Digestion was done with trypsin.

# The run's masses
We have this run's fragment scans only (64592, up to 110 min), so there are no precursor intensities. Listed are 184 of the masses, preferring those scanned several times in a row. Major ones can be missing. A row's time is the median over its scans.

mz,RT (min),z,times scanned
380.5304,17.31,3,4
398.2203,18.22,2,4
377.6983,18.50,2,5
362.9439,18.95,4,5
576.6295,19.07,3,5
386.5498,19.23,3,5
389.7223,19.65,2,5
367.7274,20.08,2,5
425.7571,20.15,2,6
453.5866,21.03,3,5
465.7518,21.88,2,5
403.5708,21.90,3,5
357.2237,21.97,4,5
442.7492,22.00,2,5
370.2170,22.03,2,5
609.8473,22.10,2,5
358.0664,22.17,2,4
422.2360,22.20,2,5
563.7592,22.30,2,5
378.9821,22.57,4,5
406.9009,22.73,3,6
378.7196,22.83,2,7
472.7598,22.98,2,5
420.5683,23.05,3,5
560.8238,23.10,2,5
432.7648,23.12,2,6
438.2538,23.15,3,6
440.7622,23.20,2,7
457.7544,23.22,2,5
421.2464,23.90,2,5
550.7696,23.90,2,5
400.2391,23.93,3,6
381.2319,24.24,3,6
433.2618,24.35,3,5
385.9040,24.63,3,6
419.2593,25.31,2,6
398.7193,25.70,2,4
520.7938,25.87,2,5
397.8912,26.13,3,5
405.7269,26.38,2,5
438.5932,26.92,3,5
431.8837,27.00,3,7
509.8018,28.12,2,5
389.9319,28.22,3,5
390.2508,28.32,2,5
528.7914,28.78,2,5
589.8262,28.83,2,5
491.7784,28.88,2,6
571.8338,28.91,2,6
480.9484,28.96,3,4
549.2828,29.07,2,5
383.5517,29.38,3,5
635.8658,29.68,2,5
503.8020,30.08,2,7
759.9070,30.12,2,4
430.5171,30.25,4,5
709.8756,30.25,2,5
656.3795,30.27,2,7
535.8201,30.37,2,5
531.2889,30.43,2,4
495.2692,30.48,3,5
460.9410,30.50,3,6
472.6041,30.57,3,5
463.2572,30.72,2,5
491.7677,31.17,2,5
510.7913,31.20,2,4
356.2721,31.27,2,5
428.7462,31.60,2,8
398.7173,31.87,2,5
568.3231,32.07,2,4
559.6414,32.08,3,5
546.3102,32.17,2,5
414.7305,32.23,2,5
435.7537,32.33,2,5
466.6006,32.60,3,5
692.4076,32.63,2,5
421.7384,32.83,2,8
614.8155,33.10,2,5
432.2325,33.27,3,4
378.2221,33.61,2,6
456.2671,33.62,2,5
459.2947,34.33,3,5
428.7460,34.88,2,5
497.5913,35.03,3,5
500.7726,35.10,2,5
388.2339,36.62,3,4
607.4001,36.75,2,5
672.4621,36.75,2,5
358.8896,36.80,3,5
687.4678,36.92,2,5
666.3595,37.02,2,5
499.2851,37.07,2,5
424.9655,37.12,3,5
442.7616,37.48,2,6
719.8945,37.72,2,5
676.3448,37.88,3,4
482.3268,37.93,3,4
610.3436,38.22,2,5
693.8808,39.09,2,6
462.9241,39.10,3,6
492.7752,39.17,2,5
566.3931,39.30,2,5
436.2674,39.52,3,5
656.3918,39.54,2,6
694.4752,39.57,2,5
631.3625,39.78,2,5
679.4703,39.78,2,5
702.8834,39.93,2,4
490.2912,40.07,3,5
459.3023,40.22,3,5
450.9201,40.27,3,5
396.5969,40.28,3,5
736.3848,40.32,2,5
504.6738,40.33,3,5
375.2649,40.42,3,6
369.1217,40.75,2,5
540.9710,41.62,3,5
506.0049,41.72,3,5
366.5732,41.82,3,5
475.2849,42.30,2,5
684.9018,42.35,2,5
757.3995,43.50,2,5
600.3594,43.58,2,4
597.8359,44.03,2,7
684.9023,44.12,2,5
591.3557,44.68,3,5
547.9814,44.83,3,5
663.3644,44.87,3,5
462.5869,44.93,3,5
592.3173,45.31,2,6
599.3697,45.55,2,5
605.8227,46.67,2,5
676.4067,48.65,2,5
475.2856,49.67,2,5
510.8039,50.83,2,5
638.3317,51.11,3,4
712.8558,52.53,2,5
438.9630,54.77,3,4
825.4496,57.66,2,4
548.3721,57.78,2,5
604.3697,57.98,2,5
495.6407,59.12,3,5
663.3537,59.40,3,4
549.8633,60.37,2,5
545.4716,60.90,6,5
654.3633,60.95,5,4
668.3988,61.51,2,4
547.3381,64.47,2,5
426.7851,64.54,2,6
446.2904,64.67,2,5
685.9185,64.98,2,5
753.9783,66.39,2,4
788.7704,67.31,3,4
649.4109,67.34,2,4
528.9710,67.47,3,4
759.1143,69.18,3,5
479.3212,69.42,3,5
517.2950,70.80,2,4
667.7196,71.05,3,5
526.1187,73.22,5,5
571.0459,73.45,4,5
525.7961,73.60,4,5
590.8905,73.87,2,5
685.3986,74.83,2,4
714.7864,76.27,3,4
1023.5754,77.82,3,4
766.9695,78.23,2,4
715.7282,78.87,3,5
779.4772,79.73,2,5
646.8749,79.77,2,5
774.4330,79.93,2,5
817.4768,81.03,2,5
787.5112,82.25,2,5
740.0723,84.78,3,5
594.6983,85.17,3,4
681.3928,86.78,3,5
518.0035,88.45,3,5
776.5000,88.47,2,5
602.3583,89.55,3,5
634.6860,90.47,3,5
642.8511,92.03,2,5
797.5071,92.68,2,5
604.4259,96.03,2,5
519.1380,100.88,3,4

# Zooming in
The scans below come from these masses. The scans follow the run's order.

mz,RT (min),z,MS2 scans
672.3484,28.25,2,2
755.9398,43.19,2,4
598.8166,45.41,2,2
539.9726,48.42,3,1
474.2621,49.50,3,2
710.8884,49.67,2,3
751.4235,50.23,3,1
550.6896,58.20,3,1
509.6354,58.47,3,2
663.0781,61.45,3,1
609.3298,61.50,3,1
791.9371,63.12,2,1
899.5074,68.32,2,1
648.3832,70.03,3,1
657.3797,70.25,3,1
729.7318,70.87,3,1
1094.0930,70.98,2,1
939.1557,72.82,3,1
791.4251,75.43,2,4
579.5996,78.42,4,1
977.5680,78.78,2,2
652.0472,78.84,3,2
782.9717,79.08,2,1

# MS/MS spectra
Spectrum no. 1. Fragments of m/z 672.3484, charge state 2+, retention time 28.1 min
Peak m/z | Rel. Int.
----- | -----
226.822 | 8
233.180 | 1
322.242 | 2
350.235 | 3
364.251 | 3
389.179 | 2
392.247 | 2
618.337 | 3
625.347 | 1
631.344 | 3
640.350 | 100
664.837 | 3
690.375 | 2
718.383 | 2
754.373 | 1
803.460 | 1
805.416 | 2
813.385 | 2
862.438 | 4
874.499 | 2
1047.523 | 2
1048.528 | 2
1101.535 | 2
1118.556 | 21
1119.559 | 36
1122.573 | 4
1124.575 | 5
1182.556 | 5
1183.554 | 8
Interpretation: (tmtpro)-SM(ox)SQLASGSR
Probability: 90%
Peak annotations:
a(1) 364.251
y(4)-NH3 389.179
b(1) 392.247
prec-CH4SO^2 640.350
b(4)-CH4SO 690.375
y(7) 718.383
b(4) 754.373
b(5)-CH4SO 803.460
y(8) 805.416
b(6)-CH4SO 874.499

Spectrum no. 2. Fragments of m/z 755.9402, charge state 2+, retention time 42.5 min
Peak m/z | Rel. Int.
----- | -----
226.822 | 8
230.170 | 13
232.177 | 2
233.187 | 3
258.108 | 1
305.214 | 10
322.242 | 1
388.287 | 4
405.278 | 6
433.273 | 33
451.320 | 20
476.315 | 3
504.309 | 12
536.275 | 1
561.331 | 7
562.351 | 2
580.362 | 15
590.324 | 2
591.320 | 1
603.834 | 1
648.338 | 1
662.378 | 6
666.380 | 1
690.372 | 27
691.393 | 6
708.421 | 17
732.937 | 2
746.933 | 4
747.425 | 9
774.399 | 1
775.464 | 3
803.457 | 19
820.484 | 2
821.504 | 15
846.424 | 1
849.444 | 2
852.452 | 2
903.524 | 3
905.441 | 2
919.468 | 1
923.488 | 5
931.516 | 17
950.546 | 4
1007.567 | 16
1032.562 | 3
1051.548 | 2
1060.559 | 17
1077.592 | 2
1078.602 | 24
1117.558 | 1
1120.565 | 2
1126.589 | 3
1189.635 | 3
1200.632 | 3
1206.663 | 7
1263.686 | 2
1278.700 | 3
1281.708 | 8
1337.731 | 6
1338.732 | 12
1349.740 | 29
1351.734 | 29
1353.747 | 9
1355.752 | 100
Interpretation: (tmtpro)-QAGELQEK(tmtpro)
Probability: 99%
Peak annotations:
QE internal 258.108
tag ion 305.214
a(1) 405.278
b(1) 433.273
y(1) 451.320
a(2) 476.315
b(2) 504.309
b(3) 561.331
y(2)-H2O 562.351
y(2) 580.362
a(4) 662.378
b(4) 690.372
y(3)-NH3 691.393
y(3) 708.421
prec-H2O^2 746.933
prec-NH3^2 747.425
a(5) 775.464
b(5) 803.457
y(4) 821.504
a(6) 903.524
b(6) 931.516
y(5) 950.546
y(6) 1007.567
a(7) 1032.562
b(7) 1060.559
y(7) 1078.602

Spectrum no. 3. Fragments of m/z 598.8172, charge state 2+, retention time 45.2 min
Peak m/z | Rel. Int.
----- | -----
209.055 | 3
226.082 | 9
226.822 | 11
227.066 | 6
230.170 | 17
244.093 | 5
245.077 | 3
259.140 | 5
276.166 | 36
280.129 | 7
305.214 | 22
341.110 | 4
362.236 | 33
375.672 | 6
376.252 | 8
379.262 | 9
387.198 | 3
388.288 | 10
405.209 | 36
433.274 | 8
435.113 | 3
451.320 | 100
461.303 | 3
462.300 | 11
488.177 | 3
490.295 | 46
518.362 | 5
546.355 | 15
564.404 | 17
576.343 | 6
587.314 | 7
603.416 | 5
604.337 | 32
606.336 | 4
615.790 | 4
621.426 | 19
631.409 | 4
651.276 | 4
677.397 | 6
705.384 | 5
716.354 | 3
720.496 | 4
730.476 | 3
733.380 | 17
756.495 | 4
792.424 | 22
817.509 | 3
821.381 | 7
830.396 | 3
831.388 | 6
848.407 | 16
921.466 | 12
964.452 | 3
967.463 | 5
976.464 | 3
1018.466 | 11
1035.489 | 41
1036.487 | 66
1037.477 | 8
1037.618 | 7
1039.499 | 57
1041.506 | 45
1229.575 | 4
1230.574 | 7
Interpretation: (tmtpro)-AGIMDETR
Probability: 99%
Peak annotations:
y(2)-NH3 259.140
y(2) 276.166
tag ion 305.214
b(1) 376.252
y(3)-H2O 387.198
y(3) 405.209
b(2) 433.274
a(3) 518.362
b(3) 546.355
y(5) 651.276
b(4) 677.397
b(5) 792.424
y(7) 821.381
b(6) 921.466

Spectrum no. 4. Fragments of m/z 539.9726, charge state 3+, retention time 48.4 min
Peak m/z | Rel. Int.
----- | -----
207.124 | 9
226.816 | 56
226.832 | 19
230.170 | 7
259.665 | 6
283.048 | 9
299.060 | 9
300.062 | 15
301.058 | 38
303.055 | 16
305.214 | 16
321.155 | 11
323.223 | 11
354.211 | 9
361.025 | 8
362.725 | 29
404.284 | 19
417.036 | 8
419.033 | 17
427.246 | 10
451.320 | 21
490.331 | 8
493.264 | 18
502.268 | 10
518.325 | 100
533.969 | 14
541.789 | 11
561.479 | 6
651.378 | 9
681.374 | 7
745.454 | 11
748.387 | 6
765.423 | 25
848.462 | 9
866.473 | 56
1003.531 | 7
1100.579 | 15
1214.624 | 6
Interpretation: (tmtpro)-VNPHTNSLIYR
Probability: 99%
Peak annotations:
tag ion 305.214
y(2)-NH3 321.155
b(1) 404.284
b(5)^2 427.246
a(2) 490.331
y(8)-H2O^2 493.264
y(8)^2 502.268
b(2) 518.325
prec-H2O^3 533.969
y(9)-H2O^2 541.789
y(5) 651.378
y(6) 765.423
y(7)-H2O 848.462
y(7) 866.473
y(8) 1003.531
y(9) 1100.579
y(10) 1214.624

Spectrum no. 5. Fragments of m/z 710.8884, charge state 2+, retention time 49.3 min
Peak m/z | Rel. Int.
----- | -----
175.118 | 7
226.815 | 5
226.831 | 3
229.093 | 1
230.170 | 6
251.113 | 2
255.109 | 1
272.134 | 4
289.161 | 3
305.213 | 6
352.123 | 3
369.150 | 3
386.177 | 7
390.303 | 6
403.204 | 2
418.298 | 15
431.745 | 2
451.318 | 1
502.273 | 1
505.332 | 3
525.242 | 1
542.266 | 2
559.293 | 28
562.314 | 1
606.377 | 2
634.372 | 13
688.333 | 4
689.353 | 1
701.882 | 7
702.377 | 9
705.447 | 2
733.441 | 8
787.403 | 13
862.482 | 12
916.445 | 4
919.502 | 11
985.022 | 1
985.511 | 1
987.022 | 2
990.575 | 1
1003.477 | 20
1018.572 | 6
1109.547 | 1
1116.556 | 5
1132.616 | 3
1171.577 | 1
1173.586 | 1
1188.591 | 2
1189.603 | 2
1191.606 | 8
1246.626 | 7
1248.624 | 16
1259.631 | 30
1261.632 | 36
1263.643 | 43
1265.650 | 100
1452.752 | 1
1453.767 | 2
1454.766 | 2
Interpretation: (tmtpro)-LSEVEGVNNR
Probability: 99%
Peak annotations:
y(1) 175.118
y(2)-NH3 272.134
y(2) 289.161
tag ion 305.213
y(3)-NH3 386.177
a(1) 390.303
y(3) 403.204
b(1) 418.298
y(4) 502.273
b(2) 505.332
y(5)-NH3 542.266
y(5) 559.293
a(3) 606.377
b(3) 634.372
y(6) 688.333
prec-H2O^2 701.882
prec-NH3^2 702.377
a(4) 705.447
b(4) 733.441
y(7) 787.403
b(5) 862.482
y(8) 916.445
b(6) 919.502
a(7) 990.575
y(9) 1003.477
b(7) 1018.572
b(8) 1132.616

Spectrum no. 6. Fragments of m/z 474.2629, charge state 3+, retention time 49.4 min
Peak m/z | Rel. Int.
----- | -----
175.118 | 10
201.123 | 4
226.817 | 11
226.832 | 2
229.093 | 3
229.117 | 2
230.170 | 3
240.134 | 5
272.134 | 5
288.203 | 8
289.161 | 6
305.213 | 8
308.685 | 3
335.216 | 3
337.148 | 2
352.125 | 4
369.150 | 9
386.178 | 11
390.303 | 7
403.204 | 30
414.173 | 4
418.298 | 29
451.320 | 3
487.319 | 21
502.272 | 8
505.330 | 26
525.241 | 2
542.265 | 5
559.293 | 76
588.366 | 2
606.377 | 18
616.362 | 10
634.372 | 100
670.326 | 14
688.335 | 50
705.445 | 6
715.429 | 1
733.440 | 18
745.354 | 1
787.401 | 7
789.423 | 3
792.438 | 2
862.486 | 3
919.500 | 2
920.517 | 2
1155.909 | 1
The same neutral mass as scan 5, at another charge and at about the same time. The peaks in common include that scan's b(6), y(1), y(2), y(3), y(4), y(5), y(6) and y(7).
Interpretation: (tmtpro)-LSEVEGVNNR
Probability: 99%
Peak annotations:
y(1) 175.118
EV-CO internal 201.123
NN internal 229.093
EV internal 229.117
y(2)-NH3 272.134
y(2) 289.161
tag ion 305.213
y(3)-NH3 386.178
a(1) 390.303
y(3) 403.204
b(1) 418.298
b(2)-H2O 487.319
y(4) 502.272
b(2) 505.330
y(5)-NH3 542.265
y(5) 559.293
a(3) 606.377
b(3)-H2O 616.362
b(3) 634.372
y(6)-H2O 670.326
y(6) 688.335
a(4) 705.445
b(4)-H2O 715.429
b(4) 733.440
y(7) 787.401
b(5) 862.486
b(6) 919.500

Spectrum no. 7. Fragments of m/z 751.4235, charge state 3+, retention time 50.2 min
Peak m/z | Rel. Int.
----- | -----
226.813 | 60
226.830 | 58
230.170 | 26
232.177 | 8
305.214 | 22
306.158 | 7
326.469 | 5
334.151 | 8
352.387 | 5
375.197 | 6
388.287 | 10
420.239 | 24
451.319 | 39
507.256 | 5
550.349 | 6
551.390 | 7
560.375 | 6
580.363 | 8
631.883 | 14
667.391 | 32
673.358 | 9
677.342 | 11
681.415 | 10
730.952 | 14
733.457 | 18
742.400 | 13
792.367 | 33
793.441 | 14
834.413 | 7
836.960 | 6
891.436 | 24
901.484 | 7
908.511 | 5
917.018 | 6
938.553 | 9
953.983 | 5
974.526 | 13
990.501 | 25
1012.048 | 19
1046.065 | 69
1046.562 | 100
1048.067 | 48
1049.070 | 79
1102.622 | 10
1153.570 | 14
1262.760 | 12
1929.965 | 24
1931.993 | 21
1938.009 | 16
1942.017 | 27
Interpretation: (tmtpro)-DQEDVVYK(tmtpro)SEK(tmtpro)
Probability: 99%
Peak annotations:
tag ion 305.214
b(1) 420.239
y(1) 451.319
y(4)^2 550.349
y(2) 580.363
y(5)^2 631.883
y(3) 667.391
b(3) 677.342
y(6)^2 681.415
y(7)^2 730.952
b(4) 792.367
b(8)^2 793.441
b(9)^2 836.960
b(5) 891.436
b(10)^2 901.484
y(10)-NH3^2 908.511
y(10)^2 917.018
b(6) 990.501
b(7) 1153.570
y(5) 1262.760

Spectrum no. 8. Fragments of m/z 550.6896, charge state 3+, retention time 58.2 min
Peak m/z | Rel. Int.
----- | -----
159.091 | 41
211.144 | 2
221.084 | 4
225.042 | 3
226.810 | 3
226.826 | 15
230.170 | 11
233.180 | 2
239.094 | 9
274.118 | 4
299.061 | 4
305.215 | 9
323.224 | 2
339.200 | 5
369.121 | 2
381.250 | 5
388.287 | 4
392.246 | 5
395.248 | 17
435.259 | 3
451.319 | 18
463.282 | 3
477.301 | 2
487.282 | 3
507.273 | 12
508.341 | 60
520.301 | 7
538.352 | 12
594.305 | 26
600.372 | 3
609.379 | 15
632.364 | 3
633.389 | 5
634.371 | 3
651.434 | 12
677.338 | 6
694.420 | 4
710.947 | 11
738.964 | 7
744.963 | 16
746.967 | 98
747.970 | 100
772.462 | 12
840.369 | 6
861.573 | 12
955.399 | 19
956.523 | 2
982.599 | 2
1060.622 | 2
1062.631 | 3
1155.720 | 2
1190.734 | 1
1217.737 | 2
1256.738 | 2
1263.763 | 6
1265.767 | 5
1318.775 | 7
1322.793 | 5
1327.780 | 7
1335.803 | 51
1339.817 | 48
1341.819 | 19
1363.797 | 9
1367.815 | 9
Interpretation: (tmtpro)-SAGLRPIISK(tmtpro)
Probability: 90%
Peak annotations:
tag ion 305.215
b(1) 392.246
b(5)^2 395.248
b(6)-NH3^2 435.259
y(1) 451.319
b(2) 463.282
b(3) 520.301
y(2) 538.352
b(9)^2 600.372
b(4) 633.389
y(3) 651.434
b(5)-NH3 772.462
y(5) 861.573
b(7)-NH3 982.599
Probable co-eluting peptide: (tmtpro)-SDSMDDWGK(tmtpro) [z=3] - b(2) 507.273, y(2) 508.341, b(3) 594.305, y(3) 694.420, b(5) 840.369, b(6) 955.399

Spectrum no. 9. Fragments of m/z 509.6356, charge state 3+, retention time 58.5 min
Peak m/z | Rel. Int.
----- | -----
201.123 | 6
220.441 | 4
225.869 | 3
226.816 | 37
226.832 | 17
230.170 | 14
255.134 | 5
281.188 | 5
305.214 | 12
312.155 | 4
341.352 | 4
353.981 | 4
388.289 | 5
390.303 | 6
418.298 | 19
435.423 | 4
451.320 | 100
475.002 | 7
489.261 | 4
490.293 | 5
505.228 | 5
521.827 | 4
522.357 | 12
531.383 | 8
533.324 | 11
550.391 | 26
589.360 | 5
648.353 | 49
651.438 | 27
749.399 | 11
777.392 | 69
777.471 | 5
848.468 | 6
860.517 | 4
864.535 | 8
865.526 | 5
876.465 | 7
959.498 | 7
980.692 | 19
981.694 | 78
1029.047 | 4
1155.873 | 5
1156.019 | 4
Interpretation: (tmtpro)-IDDEVTVK(tmtpro)
Probability: 99%
Peak annotations:
VT internal 201.123
tag ion 305.214
a(1) 390.303
b(1) 418.298
y(1) 451.320
b(2) 533.324
y(2) 550.391
b(3) 648.353
y(3) 651.438
a(4) 749.399
b(4) 777.392
a(5) 848.468
b(5) 876.465
b(6)-H2O 959.498

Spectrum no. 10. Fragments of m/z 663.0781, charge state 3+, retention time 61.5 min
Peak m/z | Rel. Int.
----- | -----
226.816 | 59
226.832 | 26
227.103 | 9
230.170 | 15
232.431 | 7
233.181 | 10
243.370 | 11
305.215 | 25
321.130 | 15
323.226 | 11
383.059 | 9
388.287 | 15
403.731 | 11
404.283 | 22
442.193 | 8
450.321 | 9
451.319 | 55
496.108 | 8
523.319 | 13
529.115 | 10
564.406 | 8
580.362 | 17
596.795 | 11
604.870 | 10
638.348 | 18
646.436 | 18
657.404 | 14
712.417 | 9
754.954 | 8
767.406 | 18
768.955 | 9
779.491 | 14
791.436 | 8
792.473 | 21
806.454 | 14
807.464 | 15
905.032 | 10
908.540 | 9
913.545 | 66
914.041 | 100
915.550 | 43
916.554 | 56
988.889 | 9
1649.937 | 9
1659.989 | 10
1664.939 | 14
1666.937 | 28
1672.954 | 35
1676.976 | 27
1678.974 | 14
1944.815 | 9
Interpretation: (tmtpro)-VGWK(tmtpro)ENTLK(tmtpro)
Probability: 65%
Peak annotations:
tag ion 305.215
b(1) 404.283
y(1) 451.319
y(2) 564.406
b(5)^2 604.870
prec-NH3^3 657.404
b(7)^2 712.417
y(7)-H2O^2 754.954
b(8)^2 768.955
y(4) 779.491
y(8)^2 792.473
y(5) 908.540

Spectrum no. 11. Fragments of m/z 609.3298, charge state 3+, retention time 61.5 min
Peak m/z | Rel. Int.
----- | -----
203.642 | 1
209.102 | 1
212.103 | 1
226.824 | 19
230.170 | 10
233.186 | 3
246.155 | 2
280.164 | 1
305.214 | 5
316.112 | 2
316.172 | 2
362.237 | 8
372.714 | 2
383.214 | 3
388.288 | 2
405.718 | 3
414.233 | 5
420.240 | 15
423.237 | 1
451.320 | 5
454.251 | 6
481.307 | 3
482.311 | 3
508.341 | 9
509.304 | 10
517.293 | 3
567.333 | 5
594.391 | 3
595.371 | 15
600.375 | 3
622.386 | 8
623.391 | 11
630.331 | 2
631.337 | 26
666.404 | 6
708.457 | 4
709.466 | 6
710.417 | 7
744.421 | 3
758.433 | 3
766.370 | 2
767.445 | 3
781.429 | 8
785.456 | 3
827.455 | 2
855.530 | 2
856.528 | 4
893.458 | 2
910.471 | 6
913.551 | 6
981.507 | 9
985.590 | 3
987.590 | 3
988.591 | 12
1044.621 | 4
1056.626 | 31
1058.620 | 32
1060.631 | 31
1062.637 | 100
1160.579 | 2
Interpretation: (tmtpro)-DPNLTAEDVIAHAR
Probability: 99%
Peak annotations:
y(2) 246.155
tag ion 305.214
y(3) 383.214
b(1) 420.240
y(4) 454.251
b(2) 517.293
y(5) 567.333
b(3) 631.337
y(6) 666.404
b(4) 744.421
y(7) 781.429
b(5)-H2O 827.455
y(8) 910.471
y(9) 981.507
b(8) 1160.579

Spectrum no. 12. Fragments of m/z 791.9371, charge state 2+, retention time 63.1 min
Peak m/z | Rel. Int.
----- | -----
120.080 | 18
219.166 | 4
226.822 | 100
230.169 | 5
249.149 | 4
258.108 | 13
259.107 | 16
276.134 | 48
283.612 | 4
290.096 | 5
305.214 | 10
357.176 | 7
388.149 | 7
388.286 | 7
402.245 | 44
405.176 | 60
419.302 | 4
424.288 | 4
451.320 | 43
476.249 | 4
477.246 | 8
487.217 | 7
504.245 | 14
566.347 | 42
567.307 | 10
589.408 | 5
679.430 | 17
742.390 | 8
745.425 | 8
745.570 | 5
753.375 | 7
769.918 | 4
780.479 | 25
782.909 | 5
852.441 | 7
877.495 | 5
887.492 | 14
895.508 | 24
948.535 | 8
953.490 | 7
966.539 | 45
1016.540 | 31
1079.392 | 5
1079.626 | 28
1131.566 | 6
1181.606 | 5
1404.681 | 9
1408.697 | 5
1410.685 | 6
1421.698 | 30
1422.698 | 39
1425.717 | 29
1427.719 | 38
Interpretation: FQEVIADTIDK(tmtpro)
Probability: 99%
Peak annotations:
imm F 120.080
QE internal 258.108
b(2)-NH3 259.107
b(2) 276.134
tag ion 305.214
QEV internal 357.176
b(3)-NH3 388.149
b(3) 405.176
y(1) 451.320
a(4) 476.249
b(4)-NH3 487.217
b(4) 504.245
y(2) 566.347
y(3) 679.430
y(4) 780.479
y(5)-H2O 877.495
y(5) 895.508
y(6)-H2O 948.535
y(6) 966.539
y(7) 1079.626

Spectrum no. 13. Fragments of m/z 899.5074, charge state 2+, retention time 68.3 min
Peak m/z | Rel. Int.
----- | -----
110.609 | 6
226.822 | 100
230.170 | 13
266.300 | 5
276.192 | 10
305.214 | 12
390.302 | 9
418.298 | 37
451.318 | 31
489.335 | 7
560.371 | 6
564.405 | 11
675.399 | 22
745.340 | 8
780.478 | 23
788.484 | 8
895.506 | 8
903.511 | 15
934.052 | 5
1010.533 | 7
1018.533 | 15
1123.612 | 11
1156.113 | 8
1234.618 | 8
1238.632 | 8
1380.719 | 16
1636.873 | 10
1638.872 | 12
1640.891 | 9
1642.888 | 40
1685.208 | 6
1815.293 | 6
Interpretation: (tmtpro)-IAADIDDSELK(tmtpro)
Probability: 99%
Peak annotations:
tag ion 305.214
a(1) 390.302
b(1) 418.298
y(1) 451.318
b(2) 489.335
b(3) 560.371
y(2) 564.405
b(4) 675.399
y(4) 780.478
b(5) 788.484
y(5) 895.506
b(6) 903.511
y(6) 1010.533
b(7) 1018.533
y(7) 1123.612
b(9) 1234.618
y(8) 1238.632
y(10) 1380.719

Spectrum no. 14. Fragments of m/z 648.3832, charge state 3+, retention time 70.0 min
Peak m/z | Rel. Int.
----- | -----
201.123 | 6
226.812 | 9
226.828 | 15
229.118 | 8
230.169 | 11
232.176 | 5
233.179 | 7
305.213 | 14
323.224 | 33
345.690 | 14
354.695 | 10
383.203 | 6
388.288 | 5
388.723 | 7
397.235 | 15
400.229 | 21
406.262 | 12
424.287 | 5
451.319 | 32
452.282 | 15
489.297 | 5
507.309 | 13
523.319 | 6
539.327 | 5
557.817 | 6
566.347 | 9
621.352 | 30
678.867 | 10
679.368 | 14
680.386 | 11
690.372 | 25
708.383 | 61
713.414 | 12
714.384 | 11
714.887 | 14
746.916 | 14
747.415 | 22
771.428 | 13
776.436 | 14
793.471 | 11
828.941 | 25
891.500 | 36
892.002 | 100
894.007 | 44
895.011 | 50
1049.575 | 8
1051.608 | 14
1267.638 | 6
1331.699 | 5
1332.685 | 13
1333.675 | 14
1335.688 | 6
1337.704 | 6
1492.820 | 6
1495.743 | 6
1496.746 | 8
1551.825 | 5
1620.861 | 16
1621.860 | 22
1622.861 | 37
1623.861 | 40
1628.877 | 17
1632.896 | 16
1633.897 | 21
Interpretation: (tmtpro)-FANRVPLQFDK(tmtpro)
Probability: 99%
Peak annotations:
tag ion 305.213
b(4)-NH3^2 388.723
b(4)^2 397.235
a(1) 424.287
y(1) 451.319
b(1) 452.282
b(2) 523.319
y(2) 566.347
y(3) 713.414
b(10)^2 746.916
b(10)^2 13C 747.415
b(4)-NH3 776.436
y(6) 1051.608
b(10) 1492.820

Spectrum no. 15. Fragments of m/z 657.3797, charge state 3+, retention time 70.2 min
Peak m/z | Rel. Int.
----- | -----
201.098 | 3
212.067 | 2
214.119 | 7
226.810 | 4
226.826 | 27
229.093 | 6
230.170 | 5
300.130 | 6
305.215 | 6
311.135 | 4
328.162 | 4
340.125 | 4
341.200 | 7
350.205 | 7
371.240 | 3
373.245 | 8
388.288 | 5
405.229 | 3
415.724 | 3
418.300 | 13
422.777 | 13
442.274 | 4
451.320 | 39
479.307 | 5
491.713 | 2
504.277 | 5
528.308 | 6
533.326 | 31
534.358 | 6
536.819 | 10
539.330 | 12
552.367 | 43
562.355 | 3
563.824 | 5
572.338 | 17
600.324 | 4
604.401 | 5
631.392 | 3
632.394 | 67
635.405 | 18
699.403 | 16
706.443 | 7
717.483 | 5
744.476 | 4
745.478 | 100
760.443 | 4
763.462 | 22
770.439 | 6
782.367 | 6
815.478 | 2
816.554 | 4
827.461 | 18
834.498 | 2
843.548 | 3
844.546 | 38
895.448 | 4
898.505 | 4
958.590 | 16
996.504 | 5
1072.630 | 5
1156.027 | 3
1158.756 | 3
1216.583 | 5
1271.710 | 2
Interpretation: (tmtpro)-IDVLVNNAGAM(ox)TK(tmtpro)
Probability: 99%
Peak annotations:
NN-CO internal 201.098
VN internal 214.119
NN internal 229.093
NNA internal 300.130
tag ion 305.215
VNN internal 328.162
y(3)-H2O^2 341.200
y(3)^2 350.205
y(5)-H2O^2 405.229
b(1) 418.300
y(1) 451.320
b(2) 533.326
y(2)-H2O 534.358
y(2) 552.367
a(3) 604.401
b(3) 632.394
y(3)-CH4SO 635.405
y(3) 699.403
y(4)-CH4SO 706.443
a(4) 717.483
b(4) 745.478
y(5)-CH4SO 763.462
y(4) 770.439
a(5) 816.554
y(5) 827.461
y(6)-CH4SO 834.498
b(5) 844.546
y(6) 898.505
b(6) 958.590
b(7) 1072.630

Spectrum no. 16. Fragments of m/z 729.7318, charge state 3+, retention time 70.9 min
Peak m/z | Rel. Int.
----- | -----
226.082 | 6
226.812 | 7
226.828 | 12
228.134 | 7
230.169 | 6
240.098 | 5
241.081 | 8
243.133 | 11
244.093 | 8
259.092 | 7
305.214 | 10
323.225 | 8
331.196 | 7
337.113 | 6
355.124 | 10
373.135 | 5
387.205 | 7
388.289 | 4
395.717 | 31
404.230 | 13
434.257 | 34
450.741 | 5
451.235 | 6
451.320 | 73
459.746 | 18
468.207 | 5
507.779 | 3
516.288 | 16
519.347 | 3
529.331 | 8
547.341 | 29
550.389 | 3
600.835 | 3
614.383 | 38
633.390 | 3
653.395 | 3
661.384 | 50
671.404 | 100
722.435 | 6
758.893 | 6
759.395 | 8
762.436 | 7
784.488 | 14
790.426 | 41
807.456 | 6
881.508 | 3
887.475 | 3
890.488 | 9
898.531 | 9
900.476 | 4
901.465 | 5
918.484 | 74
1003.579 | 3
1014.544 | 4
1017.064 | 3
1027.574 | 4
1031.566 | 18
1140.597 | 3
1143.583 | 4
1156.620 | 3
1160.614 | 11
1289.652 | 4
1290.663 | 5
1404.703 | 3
Interpretation: (tmtpro)-ELNEQLEENLGYK(tmtpro)
Probability: 99%
Peak annotations:
NE-H2O internal 226.082
LN internal 228.134
EE-H2O internal 241.081
LE internal 243.133
NE internal 244.093
EE internal 259.092
tag ion 305.214
EEN-H2O internal 355.124
EEN internal 373.135
b(1) 434.257
y(1) 451.320
a(2) 519.347
b(2)-H2O 529.331
b(2) 547.341
y(2) 614.383
a(3) 633.390
y(3)-H2O 653.395
b(3) 661.384
y(3) 671.404
a(4) 762.436
y(4) 784.488
b(4) 790.426
y(5)-NH3 881.508
a(5) 890.488
y(5) 898.531
b(5)-H2O 900.476
b(5)-NH3 901.465
b(5) 918.484
a(6) 1003.579
b(6)-NH3 1014.544
y(6) 1027.574
b(6) 1031.566
b(7)-NH3 1143.583
y(7) 1156.620
b(7) 1160.614
b(8) 1289.652
b(8) 13C 1290.663

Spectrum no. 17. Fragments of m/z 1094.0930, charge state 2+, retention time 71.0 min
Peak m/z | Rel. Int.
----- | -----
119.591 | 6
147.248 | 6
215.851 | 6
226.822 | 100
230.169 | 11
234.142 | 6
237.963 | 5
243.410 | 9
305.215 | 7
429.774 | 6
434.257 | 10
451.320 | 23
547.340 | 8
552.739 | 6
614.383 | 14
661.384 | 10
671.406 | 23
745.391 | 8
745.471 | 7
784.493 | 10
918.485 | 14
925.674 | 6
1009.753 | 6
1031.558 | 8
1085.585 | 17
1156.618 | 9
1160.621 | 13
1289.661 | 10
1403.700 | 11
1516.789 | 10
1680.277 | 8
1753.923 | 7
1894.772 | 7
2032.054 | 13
Same neutral mass as scan 16, in a different charge state and at about the same time. Recurring here: that scan's b(5), b(7), b(8), y(1), y(2), y(3), y(4) and y(7).
Interpretation: (tmtpro)-ELNEQLEENLGYK(tmtpro)
Probability: 99%
Peak annotations:
tag ion 305.215
b(1) 434.257
y(1) 451.320
b(2) 547.340
y(2) 614.383
b(3) 661.384
y(3) 671.406
y(4) 784.493
b(5) 918.485
prec-NH3^2 1085.585
y(7) 1156.618
b(7) 1160.621
b(8) 1289.661
b(9) 1403.700
b(10) 1516.789
y(12) 1753.923

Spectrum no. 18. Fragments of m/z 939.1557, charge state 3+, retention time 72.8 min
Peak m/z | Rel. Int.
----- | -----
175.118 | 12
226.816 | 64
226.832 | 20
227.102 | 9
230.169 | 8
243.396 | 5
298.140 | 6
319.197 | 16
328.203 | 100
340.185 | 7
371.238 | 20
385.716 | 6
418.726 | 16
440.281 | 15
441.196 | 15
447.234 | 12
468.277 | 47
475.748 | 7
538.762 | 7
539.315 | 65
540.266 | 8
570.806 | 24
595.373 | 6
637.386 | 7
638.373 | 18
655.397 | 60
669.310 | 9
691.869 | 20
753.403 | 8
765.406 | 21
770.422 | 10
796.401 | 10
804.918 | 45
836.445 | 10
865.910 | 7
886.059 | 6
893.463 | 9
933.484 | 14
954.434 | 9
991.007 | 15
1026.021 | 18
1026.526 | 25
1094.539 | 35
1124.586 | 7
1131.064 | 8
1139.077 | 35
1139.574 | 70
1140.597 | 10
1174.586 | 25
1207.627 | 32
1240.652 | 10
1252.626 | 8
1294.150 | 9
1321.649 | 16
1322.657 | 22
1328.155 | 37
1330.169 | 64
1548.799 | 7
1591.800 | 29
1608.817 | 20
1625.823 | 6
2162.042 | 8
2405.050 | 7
Interpretation: (tmtpro)-YAPEAGGSGIPEIEGALEDQRPVR
Probability: 99%
Peak annotations:
y(1) 175.118
PE internal 227.102
APE internal 298.140
y(5)^2 328.203
IPE internal 340.185
y(3) 371.238
y(6)^2 385.716
a(1) 440.281
b(1) 468.277
b(2) 539.315
y(10)^2 570.806
y(5)-NH3 638.373
y(5) 655.397
y(12)^2 691.869
y(6)-NH3 753.403
b(4) 765.406
y(6) 770.422
y(14)-NH3^2 796.401
y(14)^2 804.918
b(5) 836.445
b(6) 893.463
y(17)^2 933.484
y(20)^2 1026.021
y(20)^2 13C 1026.526
b(9) 1094.539
y(22)^2 1139.077
y(22)^2 13C 1139.574
y(10) 1140.597
y(23)^2 1174.586
b(10) 1207.627
y(11)-NH3 1252.626
y(14)-NH3 1591.800
y(14) 1608.817

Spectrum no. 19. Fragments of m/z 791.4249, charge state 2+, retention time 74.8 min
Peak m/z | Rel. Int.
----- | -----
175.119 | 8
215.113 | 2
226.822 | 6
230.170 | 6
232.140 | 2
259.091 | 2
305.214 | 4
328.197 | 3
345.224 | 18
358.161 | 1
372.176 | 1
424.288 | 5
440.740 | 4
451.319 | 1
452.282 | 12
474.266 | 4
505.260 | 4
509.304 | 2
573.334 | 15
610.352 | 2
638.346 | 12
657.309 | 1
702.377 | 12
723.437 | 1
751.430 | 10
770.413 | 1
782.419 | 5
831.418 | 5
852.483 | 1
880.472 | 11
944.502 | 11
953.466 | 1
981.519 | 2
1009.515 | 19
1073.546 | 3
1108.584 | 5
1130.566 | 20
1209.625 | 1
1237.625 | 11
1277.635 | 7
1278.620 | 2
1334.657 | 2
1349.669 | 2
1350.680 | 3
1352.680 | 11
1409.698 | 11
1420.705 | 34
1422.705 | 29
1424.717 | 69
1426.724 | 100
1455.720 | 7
Interpretation: (tmtpro)-FGEIEEVELGR
Probability: 99%
Peak annotations:
y(1) 175.119
y(2)-NH3 215.113
y(2) 232.140
tag ion 305.214
y(3)-NH3 328.197
y(3) 345.224
EEV internal 358.161
EIE internal 372.176
a(1) 424.288
b(1) 452.282
y(4) 474.266
b(2) 509.304
y(5) 573.334
a(3) 610.352
b(3) 638.346
y(6) 702.377
a(4) 723.437
b(4) 751.430
prec-H2O^2 782.419
y(7) 831.418
a(5) 852.483
b(5) 880.472
y(8) 944.502
a(6) 981.519
b(6) 1009.515
y(9) 1073.546
b(7) 1108.584
y(10) 1130.566
a(8) 1209.625
b(8) 1237.625

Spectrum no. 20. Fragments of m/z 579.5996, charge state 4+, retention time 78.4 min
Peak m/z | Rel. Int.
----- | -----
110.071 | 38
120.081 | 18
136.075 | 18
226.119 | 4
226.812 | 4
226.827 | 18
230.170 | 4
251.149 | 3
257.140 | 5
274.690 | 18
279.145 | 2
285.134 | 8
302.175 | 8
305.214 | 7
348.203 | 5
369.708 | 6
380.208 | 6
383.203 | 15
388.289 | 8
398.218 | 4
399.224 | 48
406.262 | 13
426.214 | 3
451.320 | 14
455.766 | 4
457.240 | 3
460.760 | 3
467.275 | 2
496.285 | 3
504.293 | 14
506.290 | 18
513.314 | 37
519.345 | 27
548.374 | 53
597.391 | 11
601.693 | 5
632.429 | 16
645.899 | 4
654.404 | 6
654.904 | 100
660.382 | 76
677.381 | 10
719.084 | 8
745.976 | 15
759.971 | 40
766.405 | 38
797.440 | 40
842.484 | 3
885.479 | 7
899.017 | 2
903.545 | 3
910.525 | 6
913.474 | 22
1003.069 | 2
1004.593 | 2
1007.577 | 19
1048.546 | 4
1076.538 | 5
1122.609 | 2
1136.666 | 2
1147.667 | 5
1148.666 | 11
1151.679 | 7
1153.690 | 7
Interpretation: (tmtpro)-TILEK(tmtpro)DPLHFLPQR
Probability: 99%
Peak annotations:
imm H 110.071
imm F 120.081
PQ internal 226.119
LH internal 251.149
HF-CO internal 257.140
HF internal 285.134
tag ion 305.214
PLH internal 348.203
y(3)-NH3 383.203
LHF internal 398.218
y(6)^2 399.224
b(1) 406.262
y(7)^2 455.766
y(4)-NH3 496.285
y(8)^2 504.293
y(4) 513.314
b(2) 519.345
b(5)^2 597.391
b(10)^3 601.693
b(3) 632.429
b(6)-H2O^2 645.899
b(6)^2 654.904
y(5) 660.382
EK(tmtpro)D internal 677.381
b(8)^2 759.971
y(6) 797.440
y(11)^2 842.484
y(12)^2 899.017
y(7) 910.525
y(8) 1007.577
y(9) 1122.609
Probable co-eluting peptide: (tmtpro)-GSGPYFYLPK(tmtpro) [z=3] - y(1) 451.320, b(3) 506.290, y(2) 548.374, b(5) 766.405, b(6) 913.474, b(7) 1076.538

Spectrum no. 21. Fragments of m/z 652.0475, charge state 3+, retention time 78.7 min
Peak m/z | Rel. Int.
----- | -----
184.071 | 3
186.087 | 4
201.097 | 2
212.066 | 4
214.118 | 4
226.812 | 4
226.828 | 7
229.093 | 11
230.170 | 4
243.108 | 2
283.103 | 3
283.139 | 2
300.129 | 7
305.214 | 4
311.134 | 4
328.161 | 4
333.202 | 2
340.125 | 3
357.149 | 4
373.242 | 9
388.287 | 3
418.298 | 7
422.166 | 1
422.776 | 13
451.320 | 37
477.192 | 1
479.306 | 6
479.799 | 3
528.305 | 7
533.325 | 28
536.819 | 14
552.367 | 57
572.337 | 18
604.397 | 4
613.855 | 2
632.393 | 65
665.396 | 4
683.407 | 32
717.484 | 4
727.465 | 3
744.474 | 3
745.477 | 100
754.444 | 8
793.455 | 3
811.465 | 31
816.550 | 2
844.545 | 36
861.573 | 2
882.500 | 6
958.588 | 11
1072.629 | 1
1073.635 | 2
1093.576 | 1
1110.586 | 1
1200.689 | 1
Relative to scan 15, the neutral mass is about 16.00 Da lighter. The peaks in common include scan 15's b(2), b(3), b(4), b(5), b(6), b(7), y(1) and y(2). Shifted by that mass: that scan's y(3) to 683.407, y(4) to 754.444, y(5) to 811.465, y(6) to 882.500.
Interpretation: (tmtpro)-IDVLVNNAGAMTK(tmtpro)
Probability: 99%
Peak annotations:
NA internal 186.087
NN-CO internal 201.097
VN internal 214.118
NN internal 229.093
NAG internal 243.108
NNA internal 300.129
tag ion 305.214
VNN internal 328.161
y(3)-H2O^2 333.202
NNAG internal 357.149
b(1) 418.298
y(1) 451.320
b(2) 533.325
y(2) 552.367
a(3) 604.397
b(3) 632.393
y(3)-H2O 665.396
y(3) 683.407
a(4) 717.484
b(4)-H2O 727.465
b(4) 745.477
y(4) 754.444
y(5)-H2O 793.455
y(5) 811.465
a(5) 816.550
b(5) 844.545
y(6) 882.500
b(6) 958.588
b(7) 1072.629
y(8) 1110.586
b(9) 1200.689

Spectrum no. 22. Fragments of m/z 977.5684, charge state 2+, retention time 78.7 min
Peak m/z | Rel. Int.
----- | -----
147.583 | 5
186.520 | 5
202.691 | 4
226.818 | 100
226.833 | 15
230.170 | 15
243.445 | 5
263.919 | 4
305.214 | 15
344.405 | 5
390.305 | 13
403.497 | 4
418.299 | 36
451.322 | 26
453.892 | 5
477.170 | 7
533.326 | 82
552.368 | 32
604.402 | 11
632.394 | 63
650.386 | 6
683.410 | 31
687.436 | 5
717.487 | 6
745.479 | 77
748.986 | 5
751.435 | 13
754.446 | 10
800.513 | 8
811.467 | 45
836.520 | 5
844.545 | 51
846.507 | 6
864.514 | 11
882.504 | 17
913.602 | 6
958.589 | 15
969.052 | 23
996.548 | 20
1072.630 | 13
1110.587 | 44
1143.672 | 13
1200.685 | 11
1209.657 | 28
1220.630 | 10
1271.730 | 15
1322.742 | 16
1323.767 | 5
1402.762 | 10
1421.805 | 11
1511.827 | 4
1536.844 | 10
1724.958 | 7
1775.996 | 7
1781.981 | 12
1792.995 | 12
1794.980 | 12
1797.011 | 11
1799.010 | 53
Same neutral mass as scan 21, at another charge and at about the same time. Recurring here: that scan's b(9), y(1), y(2), y(3), y(4), y(5), y(6) and y(8).
Interpretation: (tmtpro)-IDVLVNNAGAMTK(tmtpro)
Probability: 99%
Peak annotations:
tag ion 305.214
a(1) 390.305
b(1) 418.299
y(1) 451.322
b(2) 533.326
y(2) 552.368
a(3) 604.402
b(3) 632.394
y(3) 683.410
a(4) 717.487
b(4) 745.479
y(4) 754.446
y(5) 811.467
b(5) 844.545
y(6) 882.504
b(6) 958.589
prec-NH3^2 969.052
y(7) 996.548
b(7) 1072.630
y(8) 1110.587
b(8) 1143.672
b(9) 1200.685
y(9) 1209.657
b(10) 1271.730
y(10) 1322.742
b(11) 1402.762
y(11) 1421.805
y(12) 1536.844

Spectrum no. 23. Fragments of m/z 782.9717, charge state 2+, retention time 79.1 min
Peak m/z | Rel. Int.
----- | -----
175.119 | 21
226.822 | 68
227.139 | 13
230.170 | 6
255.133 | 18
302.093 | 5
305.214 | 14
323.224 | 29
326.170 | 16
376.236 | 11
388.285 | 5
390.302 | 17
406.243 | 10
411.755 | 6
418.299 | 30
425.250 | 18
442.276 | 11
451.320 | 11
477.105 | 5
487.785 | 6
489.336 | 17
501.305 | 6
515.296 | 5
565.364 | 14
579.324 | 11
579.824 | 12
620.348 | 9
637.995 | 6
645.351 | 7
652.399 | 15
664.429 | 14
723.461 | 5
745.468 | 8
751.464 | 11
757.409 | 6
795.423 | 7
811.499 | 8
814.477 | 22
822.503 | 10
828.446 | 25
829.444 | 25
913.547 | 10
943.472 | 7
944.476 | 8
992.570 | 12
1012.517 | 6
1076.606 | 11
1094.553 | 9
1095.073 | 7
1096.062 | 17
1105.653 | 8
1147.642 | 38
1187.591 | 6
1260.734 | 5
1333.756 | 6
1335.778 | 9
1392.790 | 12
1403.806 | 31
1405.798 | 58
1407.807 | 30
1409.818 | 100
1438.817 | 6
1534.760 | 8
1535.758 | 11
Interpretation: (tmtpro)-LAYVASTLPAVR
Probability: 99%
Peak annotations:
y(1) 175.119
tag ion 305.214
a(1) 390.302
b(1) 418.299
y(4)-NH3 425.250
y(4) 442.276
b(2) 489.336
b(3) 652.399
b(4) 751.464
y(8) 814.477
b(5) 822.503
y(9) 913.547
b(7)-H2O 992.570
y(10) 1076.606
b(8)-H2O 1105.653
y(11) 1147.642

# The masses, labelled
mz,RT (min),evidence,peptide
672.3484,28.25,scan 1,(tmtpro)-SM(ox)SQLASGSR
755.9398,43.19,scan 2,(tmtpro)-QAGELQEK(tmtpro)
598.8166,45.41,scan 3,(tmtpro)-AGIMDETR
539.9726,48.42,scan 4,(tmtpro)-VNPHTNSLIYR
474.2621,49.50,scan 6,(tmtpro)-LSEVEGVNNR
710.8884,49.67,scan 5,(tmtpro)-LSEVEGVNNR
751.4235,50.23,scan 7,(tmtpro)-DQEDVVYK(tmtpro)SEK(tmtpro)
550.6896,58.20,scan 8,(tmtpro)-SAGLRPIISK(tmtpro)
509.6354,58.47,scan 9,(tmtpro)-IDDEVTVK(tmtpro)
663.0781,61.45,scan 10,(tmtpro)-VGWK(tmtpro)ENTLK(tmtpro) (uncertain)
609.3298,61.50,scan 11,(tmtpro)-DPNLTAEDVIAHAR
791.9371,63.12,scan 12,FQEVIADTIDK(tmtpro)
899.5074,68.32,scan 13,(tmtpro)-IAADIDDSELK(tmtpro)
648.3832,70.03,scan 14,(tmtpro)-FANRVPLQFDK(tmtpro)
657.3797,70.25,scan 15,(tmtpro)-IDVLVNNAGAM(ox)TK(tmtpro)
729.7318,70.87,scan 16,(tmtpro)-ELNEQLEENLGYK(tmtpro)
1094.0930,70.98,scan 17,(tmtpro)-ELNEQLEENLGYK(tmtpro)
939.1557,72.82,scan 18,(tmtpro)-YAPEAGGSGIPEIEGALEDQRPVR
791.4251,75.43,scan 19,(tmtpro)-FGEIEEVELGR
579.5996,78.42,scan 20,(tmtpro)-TILEK(tmtpro)DPLHFLPQR
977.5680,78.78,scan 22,(tmtpro)-IDVLVNNAGAMTK(tmtpro)
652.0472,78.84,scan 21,(tmtpro)-IDVLVNNAGAMTK(tmtpro)
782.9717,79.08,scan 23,(tmtpro)-LAYVASTLPAVR